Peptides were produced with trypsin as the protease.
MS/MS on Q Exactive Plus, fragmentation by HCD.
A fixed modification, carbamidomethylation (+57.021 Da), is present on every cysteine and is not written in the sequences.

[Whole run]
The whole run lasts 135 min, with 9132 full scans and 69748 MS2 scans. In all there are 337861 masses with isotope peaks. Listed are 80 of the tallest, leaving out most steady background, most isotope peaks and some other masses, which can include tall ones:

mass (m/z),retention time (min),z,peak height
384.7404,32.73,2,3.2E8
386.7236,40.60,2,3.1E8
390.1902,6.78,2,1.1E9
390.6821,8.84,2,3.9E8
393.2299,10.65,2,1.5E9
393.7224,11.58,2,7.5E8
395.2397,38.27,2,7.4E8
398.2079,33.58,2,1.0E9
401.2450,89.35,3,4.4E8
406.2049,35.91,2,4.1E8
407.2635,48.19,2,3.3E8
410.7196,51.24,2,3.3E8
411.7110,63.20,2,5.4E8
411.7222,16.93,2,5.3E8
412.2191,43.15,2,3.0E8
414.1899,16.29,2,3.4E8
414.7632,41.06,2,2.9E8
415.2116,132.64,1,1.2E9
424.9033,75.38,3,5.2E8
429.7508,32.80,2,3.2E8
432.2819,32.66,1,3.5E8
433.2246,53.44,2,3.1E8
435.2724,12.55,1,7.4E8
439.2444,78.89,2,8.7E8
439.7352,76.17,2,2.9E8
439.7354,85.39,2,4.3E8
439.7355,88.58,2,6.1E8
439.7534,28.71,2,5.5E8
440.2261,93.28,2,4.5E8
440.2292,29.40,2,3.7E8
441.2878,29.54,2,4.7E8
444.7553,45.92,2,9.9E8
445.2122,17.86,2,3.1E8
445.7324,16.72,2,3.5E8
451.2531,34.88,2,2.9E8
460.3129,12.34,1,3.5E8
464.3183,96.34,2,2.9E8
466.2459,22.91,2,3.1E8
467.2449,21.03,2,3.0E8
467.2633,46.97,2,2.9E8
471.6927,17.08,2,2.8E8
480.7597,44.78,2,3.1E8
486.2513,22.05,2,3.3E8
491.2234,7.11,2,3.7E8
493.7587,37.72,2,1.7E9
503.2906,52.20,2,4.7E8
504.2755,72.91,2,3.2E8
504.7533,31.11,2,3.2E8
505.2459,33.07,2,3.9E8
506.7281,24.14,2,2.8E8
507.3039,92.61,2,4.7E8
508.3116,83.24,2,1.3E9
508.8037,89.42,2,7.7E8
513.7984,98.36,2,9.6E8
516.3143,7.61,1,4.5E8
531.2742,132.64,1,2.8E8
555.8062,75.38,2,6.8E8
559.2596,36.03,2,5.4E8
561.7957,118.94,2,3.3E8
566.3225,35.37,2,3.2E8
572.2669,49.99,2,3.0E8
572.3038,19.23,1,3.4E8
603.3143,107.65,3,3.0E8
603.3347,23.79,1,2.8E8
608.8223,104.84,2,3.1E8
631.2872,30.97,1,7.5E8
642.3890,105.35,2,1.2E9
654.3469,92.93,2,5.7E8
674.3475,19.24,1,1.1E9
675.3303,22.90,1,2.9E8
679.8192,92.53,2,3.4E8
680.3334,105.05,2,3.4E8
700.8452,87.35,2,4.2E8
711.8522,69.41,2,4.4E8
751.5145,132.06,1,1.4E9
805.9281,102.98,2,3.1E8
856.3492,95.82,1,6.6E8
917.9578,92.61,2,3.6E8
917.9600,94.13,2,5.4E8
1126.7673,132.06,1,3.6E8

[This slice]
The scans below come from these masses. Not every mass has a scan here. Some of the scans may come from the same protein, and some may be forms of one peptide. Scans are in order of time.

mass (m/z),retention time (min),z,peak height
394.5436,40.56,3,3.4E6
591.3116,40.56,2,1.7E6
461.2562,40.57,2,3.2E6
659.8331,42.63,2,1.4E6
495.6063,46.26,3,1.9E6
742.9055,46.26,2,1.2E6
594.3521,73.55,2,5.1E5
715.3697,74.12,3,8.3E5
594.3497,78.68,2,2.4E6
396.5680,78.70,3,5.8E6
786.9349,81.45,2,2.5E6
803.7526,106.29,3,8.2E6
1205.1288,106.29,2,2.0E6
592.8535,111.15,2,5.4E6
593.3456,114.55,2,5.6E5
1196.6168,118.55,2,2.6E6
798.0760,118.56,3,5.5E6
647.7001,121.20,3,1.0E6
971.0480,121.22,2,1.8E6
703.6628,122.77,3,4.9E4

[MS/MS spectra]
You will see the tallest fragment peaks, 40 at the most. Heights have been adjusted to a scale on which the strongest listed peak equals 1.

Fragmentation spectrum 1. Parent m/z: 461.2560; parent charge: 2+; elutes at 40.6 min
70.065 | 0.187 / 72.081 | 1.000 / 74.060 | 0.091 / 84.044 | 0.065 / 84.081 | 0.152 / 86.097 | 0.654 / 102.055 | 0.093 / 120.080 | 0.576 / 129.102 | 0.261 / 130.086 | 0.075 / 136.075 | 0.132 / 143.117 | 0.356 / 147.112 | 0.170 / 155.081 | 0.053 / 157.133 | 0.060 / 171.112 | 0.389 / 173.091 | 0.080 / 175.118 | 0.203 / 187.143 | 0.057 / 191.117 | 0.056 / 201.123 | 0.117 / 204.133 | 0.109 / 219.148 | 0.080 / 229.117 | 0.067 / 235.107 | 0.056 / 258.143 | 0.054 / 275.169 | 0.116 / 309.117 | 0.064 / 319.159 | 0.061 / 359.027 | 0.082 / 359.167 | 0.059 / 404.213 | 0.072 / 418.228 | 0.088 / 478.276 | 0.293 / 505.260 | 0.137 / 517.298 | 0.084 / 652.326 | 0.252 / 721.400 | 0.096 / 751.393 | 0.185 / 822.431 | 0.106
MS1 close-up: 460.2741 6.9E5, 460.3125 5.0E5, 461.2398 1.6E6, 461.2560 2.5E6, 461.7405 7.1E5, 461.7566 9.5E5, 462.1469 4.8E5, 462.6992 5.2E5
Peak identities: imm(V) 72.08, imm(T) 74.06, imm(K-NH3) 84.08, imm(F) 120.08, y1-H2O 129.10, y1-NH3 130.09, a2 143.12, y1 147.11, b2 171.11, y2-NH3 201.12, y3-NH3 258.14, y3 275.17, y4 404.21, y5 505.26, y6 652.33, y7 751.39, y8 822.43
First choice: VAVFTQ[+0.9840]GAK
Match probability: 99%
Not ruled out: none found

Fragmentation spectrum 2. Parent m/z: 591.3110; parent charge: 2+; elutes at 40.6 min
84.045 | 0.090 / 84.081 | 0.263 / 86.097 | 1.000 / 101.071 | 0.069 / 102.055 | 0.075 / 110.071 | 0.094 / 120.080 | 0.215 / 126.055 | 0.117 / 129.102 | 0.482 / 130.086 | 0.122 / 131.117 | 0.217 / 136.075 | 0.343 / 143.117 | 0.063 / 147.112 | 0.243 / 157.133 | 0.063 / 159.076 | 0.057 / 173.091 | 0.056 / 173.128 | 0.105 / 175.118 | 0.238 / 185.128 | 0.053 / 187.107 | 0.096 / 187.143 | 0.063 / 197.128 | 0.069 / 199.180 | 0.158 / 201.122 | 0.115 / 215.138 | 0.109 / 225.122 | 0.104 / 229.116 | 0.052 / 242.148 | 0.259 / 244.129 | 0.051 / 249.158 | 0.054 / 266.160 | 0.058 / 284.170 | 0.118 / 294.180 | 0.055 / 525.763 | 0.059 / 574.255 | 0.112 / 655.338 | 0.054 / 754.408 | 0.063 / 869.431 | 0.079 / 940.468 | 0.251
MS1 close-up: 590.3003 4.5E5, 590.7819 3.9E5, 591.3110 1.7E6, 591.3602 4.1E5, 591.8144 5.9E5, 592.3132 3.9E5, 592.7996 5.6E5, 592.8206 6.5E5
Peak identities: imm(E-H2O) 84.05, imm(K-NH3) 84.08, imm(L/I) 86.10, imm(Q) 101.07, imm(E) 102.06, imm(H) 110.07, y1-H2O 129.10, y1-NH3 130.09, y1 147.11, int(VE-CO) 201.12, b2-NH3 225.12, int(VE) 229.12, b2 242.15, y2-H2O 266.16, y2 284.17, y9-H2O++ 525.76, y5 655.34, y6 754.41, y7 869.43, y8 940.47
First choice: LQADVEELHK
Match probability: 99%
Not ruled out: none found

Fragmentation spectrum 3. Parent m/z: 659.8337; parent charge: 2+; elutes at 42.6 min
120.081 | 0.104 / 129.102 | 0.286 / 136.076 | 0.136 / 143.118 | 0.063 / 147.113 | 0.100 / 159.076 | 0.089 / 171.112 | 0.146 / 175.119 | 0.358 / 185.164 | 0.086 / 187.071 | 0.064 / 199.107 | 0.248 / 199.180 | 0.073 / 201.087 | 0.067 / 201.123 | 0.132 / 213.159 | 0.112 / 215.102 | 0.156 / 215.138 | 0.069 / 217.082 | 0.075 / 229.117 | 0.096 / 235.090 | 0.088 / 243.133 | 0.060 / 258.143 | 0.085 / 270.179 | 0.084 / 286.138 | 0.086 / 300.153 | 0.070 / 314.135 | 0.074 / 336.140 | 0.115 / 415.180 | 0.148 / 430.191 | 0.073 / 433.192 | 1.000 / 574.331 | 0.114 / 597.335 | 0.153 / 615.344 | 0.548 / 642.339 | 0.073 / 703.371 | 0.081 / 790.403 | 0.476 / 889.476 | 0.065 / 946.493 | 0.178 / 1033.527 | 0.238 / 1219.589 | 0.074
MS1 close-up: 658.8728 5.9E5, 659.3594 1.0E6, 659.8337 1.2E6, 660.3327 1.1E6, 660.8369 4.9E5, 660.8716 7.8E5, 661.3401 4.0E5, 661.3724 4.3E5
Peak identities: y1 175.12, b2 215.10, a3 258.14, b3 286.14, b5 430.19, y5 574.33, y6 703.37, y7 790.40, y8 889.48, y9 946.49, y10 1033.53, y12 1219.59
First choice: VDASGVSEAQISR
Match probability: 99%
Not ruled out: none found

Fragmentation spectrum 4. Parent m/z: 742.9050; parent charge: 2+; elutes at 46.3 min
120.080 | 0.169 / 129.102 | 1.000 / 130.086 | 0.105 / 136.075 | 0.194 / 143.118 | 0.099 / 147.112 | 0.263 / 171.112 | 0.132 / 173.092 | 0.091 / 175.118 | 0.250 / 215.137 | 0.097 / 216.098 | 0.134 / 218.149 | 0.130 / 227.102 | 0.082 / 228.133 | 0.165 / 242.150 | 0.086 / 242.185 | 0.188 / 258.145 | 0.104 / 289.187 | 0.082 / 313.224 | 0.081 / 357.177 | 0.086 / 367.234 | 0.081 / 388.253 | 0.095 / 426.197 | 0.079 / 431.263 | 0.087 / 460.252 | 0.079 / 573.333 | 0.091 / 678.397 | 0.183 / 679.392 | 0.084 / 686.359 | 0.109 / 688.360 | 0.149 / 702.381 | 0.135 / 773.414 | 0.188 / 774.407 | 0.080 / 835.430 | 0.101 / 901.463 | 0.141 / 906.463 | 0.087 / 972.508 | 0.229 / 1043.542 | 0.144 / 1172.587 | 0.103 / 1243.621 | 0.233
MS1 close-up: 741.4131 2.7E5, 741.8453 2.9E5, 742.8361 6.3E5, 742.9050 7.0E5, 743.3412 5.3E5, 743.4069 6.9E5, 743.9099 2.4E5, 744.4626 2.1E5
Peak identities: y1-H2O 129.10, y1-NH3 130.09, y1 147.11, y2 218.15, b2 242.19, y3 289.19, b3 313.22, y5 431.26, y15++ 686.36, y8 702.38, y9 773.41, y10 901.46, y11 972.51, y12 1043.54, y13 1172.59, y14 1243.62
First choice: LKAEAAQAAAEAAAAK
Match probability: 99%
Not ruled out: none found

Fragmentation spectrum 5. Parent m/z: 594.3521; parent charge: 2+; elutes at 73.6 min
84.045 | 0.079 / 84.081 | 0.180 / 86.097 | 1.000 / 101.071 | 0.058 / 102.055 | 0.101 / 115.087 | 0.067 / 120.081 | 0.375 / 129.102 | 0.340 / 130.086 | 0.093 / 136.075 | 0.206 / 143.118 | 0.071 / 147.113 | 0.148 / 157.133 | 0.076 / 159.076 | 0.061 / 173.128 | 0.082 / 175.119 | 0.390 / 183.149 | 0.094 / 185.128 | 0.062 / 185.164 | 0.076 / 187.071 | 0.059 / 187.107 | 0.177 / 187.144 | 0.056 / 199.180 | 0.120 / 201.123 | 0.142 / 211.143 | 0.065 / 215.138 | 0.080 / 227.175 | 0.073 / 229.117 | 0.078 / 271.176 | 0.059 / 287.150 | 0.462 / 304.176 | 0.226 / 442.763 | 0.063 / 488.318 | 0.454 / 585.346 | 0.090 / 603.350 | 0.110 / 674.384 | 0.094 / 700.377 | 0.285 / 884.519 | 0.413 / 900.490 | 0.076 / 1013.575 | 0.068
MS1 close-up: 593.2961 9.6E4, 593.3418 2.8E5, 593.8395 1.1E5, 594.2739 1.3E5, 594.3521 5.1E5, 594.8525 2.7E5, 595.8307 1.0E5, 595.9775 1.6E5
Peak identities: imm(L/I) 86.10, imm(F) 120.08, int(IA-CO) 157.13, int(AD-CO) 159.08, int(SL-CO) 173.13, y1 175.12, int(PI-CO) 183.15, int(IA) 185.13, int(AD) 187.07, int(LL-CO) 199.18, int(SL) 201.12, int(PI) 211.14, int(LL) 227.18, y2-NH3 271.18, b2-NH3 287.15, b2 304.18, y8++ 442.76, y4 488.32, b5 585.35, y5 603.35, y6 674.38, b6 700.38, y8 884.52, b8 900.49, b9 1013.58
First choice: FRPIADSLLR
Match probability: 90%
Not ruled out: none found

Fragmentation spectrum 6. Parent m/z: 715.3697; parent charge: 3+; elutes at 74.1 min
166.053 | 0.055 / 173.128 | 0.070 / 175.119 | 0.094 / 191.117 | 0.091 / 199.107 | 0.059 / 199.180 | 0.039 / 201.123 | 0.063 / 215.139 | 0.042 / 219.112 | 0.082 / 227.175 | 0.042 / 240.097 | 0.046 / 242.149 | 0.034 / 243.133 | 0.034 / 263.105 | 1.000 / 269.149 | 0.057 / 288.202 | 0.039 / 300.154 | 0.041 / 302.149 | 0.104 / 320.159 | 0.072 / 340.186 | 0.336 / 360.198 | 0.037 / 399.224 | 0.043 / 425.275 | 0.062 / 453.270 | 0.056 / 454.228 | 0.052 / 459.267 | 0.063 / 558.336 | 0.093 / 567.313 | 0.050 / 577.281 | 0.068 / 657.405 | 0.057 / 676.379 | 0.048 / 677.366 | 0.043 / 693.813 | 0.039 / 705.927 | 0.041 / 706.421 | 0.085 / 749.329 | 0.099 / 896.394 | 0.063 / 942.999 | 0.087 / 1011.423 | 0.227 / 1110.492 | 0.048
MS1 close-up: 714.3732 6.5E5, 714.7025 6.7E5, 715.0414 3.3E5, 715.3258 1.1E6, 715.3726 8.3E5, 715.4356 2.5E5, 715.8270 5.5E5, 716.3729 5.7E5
Peak identities: y1 175.12, b2-H2O 240.10, y4 360.20, y5 459.27, y6 558.34, y7 657.41
First choice: EQASSDRPELTAAQVVVAGGR as its M+3 isotope
Match probability: 50%
Not ruled out: EQASSDRPELTAAQ[+0.9840]VVVAGGR as its M+2 isotope (40%)

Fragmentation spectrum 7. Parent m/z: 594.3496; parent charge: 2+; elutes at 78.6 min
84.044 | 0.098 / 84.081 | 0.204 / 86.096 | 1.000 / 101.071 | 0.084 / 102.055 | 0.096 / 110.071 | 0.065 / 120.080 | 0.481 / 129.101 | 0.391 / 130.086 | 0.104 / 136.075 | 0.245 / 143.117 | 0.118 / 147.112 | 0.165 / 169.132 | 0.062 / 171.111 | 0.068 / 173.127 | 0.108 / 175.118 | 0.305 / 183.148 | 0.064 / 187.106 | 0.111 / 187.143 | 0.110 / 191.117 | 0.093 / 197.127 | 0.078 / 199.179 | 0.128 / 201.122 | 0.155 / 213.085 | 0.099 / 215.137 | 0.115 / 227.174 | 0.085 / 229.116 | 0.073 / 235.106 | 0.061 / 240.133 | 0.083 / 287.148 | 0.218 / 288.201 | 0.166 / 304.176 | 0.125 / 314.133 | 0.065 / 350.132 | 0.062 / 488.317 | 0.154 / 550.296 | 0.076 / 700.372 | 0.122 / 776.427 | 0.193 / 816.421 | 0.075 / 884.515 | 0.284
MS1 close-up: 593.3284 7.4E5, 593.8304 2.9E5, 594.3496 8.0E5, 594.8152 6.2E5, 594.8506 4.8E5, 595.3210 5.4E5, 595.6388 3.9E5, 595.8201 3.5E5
Same precursor as scan 5, but 5 min later. Shared peaks include scan 5's b2, b6, y1, y4 and y8.
Peak identities: imm(L/I) 86.10, imm(F) 120.08, int(SL-CO) 173.13, y1 175.12, int(LL-CO) 199.18, int(SL) 201.12, int(LL) 227.17, b2-NH3 287.15, y2 288.20, b2 304.18, y4 488.32, b6 700.37, y8 884.52
First choice: FRPIADSLLR
Match probability: 90%
Not ruled out: none found

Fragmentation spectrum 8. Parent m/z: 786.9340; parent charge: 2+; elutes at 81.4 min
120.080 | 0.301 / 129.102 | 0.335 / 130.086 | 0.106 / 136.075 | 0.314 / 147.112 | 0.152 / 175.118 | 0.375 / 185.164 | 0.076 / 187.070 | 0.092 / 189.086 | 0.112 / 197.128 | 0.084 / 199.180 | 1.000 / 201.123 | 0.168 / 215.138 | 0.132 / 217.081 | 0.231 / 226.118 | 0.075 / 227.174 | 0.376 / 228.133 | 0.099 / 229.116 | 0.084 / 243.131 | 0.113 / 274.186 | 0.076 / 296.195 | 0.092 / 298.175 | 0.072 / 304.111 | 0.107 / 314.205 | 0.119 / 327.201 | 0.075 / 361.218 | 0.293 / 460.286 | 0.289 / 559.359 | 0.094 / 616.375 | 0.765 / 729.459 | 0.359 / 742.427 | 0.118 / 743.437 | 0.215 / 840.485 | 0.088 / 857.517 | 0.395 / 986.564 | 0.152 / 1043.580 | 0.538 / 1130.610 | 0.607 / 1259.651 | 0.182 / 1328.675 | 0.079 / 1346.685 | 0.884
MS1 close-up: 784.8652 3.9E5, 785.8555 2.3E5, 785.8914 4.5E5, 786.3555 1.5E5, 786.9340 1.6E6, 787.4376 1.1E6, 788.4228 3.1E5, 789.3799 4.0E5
Peak identities: y1 175.12, int(GE) 187.07, int(SE-CO) 189.09, a2 199.18, int(IS) 201.12, int(SE) 217.08, b2 227.17, y2 274.19, b3-H2O 296.20, int(SES) 304.11, b3 314.21, y3 361.22, y4 460.29, y5 559.36, y6 616.38, y7 729.46, y8-NH3 840.49, y8 857.52, y9 986.56, y10 1043.58, y11 1130.61, y12 1259.65, y13-H2O 1328.68, y13 1346.69
First choice: LISESGEQLGVVSVR
Match probability: 99%
Not ruled out: none found

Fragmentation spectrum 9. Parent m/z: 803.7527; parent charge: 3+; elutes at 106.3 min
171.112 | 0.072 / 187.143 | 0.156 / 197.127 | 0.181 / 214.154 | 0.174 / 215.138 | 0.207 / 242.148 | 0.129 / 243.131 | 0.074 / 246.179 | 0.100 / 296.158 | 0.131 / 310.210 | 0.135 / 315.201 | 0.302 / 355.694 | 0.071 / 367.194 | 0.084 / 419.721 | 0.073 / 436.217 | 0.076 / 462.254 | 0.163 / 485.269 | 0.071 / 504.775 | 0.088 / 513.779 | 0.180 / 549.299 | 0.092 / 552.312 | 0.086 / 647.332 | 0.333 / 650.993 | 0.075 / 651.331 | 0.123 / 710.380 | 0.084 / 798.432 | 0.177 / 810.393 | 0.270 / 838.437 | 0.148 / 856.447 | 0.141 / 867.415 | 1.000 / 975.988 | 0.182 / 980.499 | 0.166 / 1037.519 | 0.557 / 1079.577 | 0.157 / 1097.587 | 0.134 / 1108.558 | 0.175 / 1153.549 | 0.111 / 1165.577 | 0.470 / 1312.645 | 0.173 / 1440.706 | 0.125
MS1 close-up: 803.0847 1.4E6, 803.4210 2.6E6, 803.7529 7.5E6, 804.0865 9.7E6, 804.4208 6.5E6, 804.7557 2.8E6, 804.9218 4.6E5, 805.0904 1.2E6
Peak identities: int(LG) 171.11, a2 214.15, b2 242.15, y2 246.18, b3-NH3 296.16, b4-NH3 367.19, y4 462.25, b6-H2O 552.31, y6 647.33, b8-H2O 710.38, y7 810.39, b9-H2O 838.44, b9 856.45, y8 867.42, y9 980.50, y10 1037.52, b12-H2O 1079.58, b12 1097.59, y11 1108.56, y12 1165.58, y13 1312.65, y15 1440.71
First choice: QIAASVGTQLGAFGAGLGYGQSEVK
Match probability: 99%
Not ruled out: none found

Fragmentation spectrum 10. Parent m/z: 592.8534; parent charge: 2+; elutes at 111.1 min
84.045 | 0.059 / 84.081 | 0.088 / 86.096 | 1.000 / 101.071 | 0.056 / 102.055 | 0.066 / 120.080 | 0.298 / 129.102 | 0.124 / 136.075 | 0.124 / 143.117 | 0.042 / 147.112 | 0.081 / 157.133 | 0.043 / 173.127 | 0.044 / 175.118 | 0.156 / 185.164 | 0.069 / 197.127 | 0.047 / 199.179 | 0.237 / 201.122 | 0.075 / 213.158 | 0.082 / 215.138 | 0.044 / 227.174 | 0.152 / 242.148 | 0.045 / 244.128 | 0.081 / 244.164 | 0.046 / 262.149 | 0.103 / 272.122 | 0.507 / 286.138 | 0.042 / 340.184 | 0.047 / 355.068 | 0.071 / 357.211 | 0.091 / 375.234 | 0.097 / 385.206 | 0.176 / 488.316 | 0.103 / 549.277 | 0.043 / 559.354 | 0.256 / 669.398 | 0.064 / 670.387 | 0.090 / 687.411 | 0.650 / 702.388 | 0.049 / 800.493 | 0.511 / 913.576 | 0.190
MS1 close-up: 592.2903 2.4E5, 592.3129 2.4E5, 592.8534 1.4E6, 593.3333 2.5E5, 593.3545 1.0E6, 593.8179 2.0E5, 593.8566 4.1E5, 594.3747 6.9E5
Peak identities: imm(Q-NH3) 84.05, imm(L/I) 86.10, imm(Q) 101.07, int(LS-CO) 173.13, y1 175.12, int(VL-CO) 185.16, int(LI-CO) 199.18, int(LS) 201.12, int(VL) 213.16, int(LI) 227.17, int(IQ) 242.15, a3 244.13, y2 262.15, b3 272.12, a4 357.21, y3 375.23, b4 385.21, y4 488.32, y5 559.35, y6-H2O 669.40, y6-NH3 670.39, y6 687.41, y7 800.49, y8 913.58
First choice: GDVLIQALLSR
Match probability: 99%
Not ruled out: none found

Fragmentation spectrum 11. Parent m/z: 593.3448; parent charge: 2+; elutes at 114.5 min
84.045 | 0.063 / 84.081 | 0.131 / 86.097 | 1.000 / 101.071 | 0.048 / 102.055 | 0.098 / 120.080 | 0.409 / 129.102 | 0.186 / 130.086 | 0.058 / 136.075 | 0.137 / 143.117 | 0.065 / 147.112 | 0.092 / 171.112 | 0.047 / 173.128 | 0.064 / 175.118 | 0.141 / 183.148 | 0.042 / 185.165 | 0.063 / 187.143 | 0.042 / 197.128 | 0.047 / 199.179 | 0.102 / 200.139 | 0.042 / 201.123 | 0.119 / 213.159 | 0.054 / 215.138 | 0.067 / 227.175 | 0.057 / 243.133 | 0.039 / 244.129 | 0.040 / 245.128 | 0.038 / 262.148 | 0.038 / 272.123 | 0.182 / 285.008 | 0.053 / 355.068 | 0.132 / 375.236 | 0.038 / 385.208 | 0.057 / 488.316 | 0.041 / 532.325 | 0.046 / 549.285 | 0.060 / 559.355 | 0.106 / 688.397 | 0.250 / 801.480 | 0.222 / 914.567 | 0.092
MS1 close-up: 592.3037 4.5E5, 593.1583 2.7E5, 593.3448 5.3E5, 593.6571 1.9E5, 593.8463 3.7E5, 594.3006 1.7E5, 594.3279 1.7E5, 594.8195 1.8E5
Against scan 10, this peptide measures about 0.98 Da heavier. The peaks in common include that scan's b3, b4, y1, y2, y3, y4 and y5. Shifted by that mass: that scan's y6 to 688.40, y7 to 801.48, y8 to 914.57.
Peak identities: imm(L/I) 86.10, int(LS-CO) 173.13, y1 175.12, int(VL-CO) 185.17, int(LI-CO) 199.18, int(LS) 201.12, int(VL) 213.16, int(IQ[+0.9840]-CO) 215.14, int(LI) 227.18, int(IQ[+0.9840]) 243.13, a3 244.13, y2 262.15, b3 272.12, y3 375.24, b4 385.21, y4 488.32, y5 559.36, y6 688.40, y7 801.48, y8 914.57
First choice: GDVLIQ[+0.9840]ALLSR
Match probability: 99%
Not ruled out: none found

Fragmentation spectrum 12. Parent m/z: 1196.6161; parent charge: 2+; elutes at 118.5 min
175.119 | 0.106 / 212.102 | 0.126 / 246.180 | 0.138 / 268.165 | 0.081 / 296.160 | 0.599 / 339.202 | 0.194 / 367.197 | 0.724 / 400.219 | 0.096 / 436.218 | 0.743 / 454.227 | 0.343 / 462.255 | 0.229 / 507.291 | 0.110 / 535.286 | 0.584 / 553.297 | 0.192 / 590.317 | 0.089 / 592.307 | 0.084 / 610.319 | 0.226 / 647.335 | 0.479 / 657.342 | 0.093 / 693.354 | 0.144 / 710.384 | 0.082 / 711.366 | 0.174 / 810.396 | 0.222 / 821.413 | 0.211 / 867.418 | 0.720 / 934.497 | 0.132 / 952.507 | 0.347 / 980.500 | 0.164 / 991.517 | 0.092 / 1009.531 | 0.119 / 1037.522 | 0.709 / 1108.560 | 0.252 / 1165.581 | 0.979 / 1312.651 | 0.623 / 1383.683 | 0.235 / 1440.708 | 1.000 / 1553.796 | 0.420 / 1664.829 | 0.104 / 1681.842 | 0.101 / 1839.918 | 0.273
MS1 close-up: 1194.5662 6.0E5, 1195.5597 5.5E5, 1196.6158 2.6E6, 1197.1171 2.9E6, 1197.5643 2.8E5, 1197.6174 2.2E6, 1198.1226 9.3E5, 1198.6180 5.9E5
Against scan 9, this peptide measures about 17.02 Da lighter. Recurring here: scan 9's y7, y8, y9, y10, y11, y12, y13 and y15.
Peak identities: y2 246.18, a3 268.17, b3 296.16, a4 339.20, b4 367.20, int(GTQL) 400.22, b5-H2O 436.22, b5 454.23, y4 462.26, b6-H2O 535.29, b6 553.30, y5 590.32, b7-H2O 592.31, b7 610.32, y6 647.34, b8-H2O 693.35, b8 711.37, y7 810.40, b9-H2O 821.41, y8 867.42, b10-H2O 934.50, b10 952.51, y9 980.50, b11-H2O 991.52, b11 1009.53, y10 1037.52, y11 1108.56, y12 1165.58, y13 1312.65, y14 1383.68, y15 1440.71, y16 1553.80, y17-NH3 1664.83, y17 1681.84, y19 1839.92
First choice: [-17.0265]-QIAASVGTQLGAFGAGLGYGQSEVK
Match probability: 99%
Not ruled out: none found

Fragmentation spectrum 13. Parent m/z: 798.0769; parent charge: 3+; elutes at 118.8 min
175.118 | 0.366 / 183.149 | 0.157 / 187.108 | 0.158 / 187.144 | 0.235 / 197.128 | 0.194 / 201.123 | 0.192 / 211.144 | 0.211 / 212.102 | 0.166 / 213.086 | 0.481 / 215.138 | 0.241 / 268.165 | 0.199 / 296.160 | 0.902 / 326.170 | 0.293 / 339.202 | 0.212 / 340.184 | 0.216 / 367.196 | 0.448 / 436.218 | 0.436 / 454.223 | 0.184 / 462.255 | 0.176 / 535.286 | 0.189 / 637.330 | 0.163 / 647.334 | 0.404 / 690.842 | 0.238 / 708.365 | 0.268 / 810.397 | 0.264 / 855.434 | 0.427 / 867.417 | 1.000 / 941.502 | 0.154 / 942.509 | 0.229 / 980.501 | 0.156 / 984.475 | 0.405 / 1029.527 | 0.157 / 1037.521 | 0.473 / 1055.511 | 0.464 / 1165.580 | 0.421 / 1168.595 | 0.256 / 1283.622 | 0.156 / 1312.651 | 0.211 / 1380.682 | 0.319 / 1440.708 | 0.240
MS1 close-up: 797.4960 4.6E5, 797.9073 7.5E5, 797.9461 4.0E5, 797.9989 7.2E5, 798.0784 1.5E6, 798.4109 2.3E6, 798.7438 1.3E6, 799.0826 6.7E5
The same neutral mass as scan 12, in a different charge state and at about the same time. Recurring here: that scan's y6, y7, y8, y9, y10, y12, y13 and y15.
Peak identities: int(SV) 187.11, a2 197.13, a3 268.17, b3 296.16, a4 339.20, b4 367.20, b5-H2O 436.22, b5 454.22, y4 462.26, b6-H2O 535.29, y6 647.33, y7 810.40, y8 867.42, y9 980.50, y10 1037.52, y12 1165.58, y13 1312.65, y15 1440.71
First choice: [-17.0265]-QIAASVGTQLGAFGAGLGYGQSEVK
Match probability: 99%
Not ruled out: none found

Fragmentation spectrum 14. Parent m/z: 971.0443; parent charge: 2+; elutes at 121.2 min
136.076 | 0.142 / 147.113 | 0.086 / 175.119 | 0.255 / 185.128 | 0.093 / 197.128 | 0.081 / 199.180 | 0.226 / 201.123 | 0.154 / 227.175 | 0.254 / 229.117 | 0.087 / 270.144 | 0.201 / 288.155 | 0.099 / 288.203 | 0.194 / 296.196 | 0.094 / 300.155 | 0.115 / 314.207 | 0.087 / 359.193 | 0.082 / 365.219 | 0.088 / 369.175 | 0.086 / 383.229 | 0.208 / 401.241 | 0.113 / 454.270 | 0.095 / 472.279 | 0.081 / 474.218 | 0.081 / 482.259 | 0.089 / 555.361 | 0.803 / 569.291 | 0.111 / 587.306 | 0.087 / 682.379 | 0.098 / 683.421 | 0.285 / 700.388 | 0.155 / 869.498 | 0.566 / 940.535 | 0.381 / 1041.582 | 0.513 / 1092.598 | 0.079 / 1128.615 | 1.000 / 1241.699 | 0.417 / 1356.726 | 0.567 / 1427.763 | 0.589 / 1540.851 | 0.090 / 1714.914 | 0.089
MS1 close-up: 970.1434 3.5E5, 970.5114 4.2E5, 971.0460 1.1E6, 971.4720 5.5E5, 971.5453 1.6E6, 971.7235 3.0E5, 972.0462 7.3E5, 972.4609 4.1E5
Peak identities: y1 175.12, int(LA) 185.13, a2 199.18, int(LS) 201.12, b2 227.18, int(DL) 229.12, int(LSS-H2O) 270.14, int(LSS) 288.16, y2 288.20, b3-H2O 296.20, int(LAD) 300.16, b3 314.21, int(SSLA) 359.19, b4-H2O 383.23, b4 401.24, y5 555.36, b7-H2O 682.38, y6 683.42, b7 700.39, y7 869.50, y8 940.54, y9 1041.58, y10 1128.62, y11 1241.70, y12 1356.73, y13 1427.76, y14 1540.85, y16 1714.91
First choice: LLSSLADLSTAWQPAVLR
Match probability: 99%
Not ruled out: none found

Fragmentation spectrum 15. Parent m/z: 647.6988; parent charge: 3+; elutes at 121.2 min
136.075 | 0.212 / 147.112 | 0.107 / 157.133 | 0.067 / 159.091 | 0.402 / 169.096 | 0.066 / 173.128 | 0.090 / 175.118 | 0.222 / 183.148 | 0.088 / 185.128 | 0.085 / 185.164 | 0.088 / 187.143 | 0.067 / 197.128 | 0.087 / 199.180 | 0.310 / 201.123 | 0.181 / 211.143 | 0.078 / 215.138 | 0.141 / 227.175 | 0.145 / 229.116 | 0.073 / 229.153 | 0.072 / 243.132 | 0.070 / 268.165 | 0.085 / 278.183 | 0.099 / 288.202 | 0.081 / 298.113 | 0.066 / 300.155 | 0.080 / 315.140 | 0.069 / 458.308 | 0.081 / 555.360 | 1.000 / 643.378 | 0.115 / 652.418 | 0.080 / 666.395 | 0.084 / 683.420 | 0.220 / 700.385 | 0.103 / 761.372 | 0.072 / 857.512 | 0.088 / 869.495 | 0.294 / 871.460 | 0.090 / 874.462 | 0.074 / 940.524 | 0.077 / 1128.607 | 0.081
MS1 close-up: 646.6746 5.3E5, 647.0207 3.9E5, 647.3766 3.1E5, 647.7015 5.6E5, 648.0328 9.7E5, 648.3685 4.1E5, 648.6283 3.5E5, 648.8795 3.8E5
The same neutral mass as scan 14, at another charge and at about the same time. The peaks in common include that scan's b2, b7, y1, y2, y5, y6, y7 and y10.
Peak identities: int(LA-CO) 157.13, imm(W) 159.09, int(PA) 169.10, int(LS-CO) 173.13, y1 175.12, int(LA) 185.13, a2 199.18, int(LS) 201.12, b2 227.18, int(DL) 229.12, int(PAV) 268.17, y5++ 278.18, y2 288.20, int(LAD) 300.16, y4 458.31, y5 555.36, y6-NH3 666.40, y6 683.42, b7 700.39, y7 869.50, y10 1128.61
First choice: LLSSLADLSTAWQPAVLR
Match probability: 99%
Not ruled out: none found

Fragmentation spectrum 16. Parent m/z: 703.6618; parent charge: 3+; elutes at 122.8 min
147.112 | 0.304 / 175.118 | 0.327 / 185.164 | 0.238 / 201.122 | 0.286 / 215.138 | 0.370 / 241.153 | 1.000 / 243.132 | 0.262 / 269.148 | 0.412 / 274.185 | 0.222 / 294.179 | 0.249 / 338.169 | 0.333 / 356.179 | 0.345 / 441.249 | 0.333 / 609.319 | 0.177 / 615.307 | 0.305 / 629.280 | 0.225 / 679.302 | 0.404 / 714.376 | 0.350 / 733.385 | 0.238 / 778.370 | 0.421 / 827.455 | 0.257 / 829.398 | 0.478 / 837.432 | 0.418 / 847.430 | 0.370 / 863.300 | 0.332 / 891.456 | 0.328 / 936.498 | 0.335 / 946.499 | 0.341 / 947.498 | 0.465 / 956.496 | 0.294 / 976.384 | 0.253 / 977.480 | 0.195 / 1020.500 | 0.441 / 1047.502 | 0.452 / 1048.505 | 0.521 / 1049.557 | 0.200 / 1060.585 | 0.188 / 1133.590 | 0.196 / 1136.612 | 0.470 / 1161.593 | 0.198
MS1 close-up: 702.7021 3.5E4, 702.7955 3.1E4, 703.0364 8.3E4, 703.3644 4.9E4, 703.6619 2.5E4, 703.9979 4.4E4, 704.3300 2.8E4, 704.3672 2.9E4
Peak identities: y1 175.12, y2 274.19, y5-CH4SO 615.31, y5 679.30, y6-CH4SO 714.38, y6 778.37, y7-CH4SO 827.46, b8 863.30, y7 891.46, y8-CH4SO 956.50, b9 976.38, y8 1020.50, y9 1133.59
First choice: ADM[+15.9949]VDDAELLELVEM[+15.9949]EVR
Match probability: 90%
Not ruled out: none found

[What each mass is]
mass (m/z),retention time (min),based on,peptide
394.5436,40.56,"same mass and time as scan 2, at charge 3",LQADVEELHK
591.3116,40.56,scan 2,LQADVEELHK
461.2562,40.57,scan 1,VAVFTQ[+0.9840]GAK
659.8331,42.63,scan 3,VDASGVSEAQISR
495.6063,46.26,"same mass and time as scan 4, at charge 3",LKAEAAQAAAEAAAAK
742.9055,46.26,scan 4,LKAEAAQAAAEAAAAK
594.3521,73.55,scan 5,FRPIADSLLR
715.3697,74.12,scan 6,EQASSDRPELTAAQVVVAGGR as its M+3 isotope (uncertain)
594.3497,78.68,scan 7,FRPIADSLLR
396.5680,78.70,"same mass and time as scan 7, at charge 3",FRPIADSLLR
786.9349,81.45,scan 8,LISESGEQLGVVSVR
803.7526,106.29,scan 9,QIAASVGTQLGAFGAGLGYGQSEVK
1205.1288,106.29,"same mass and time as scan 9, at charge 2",QIAASVGTQLGAFGAGLGYGQSEVK
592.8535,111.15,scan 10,GDVLIQALLSR
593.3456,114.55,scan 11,GDVLIQ[+0.9840]ALLSR
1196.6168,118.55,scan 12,[-17.0265]-QIAASVGTQLGAFGAGLGYGQSEVK
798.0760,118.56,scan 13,[-17.0265]-QIAASVGTQLGAFGAGLGYGQSEVK
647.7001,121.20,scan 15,LLSSLADLSTAWQPAVLR
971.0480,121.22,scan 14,LLSSLADLSTAWQPAVLR
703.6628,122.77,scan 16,ADM[+15.9949]VDDAELLELVEM[+15.9949]EVR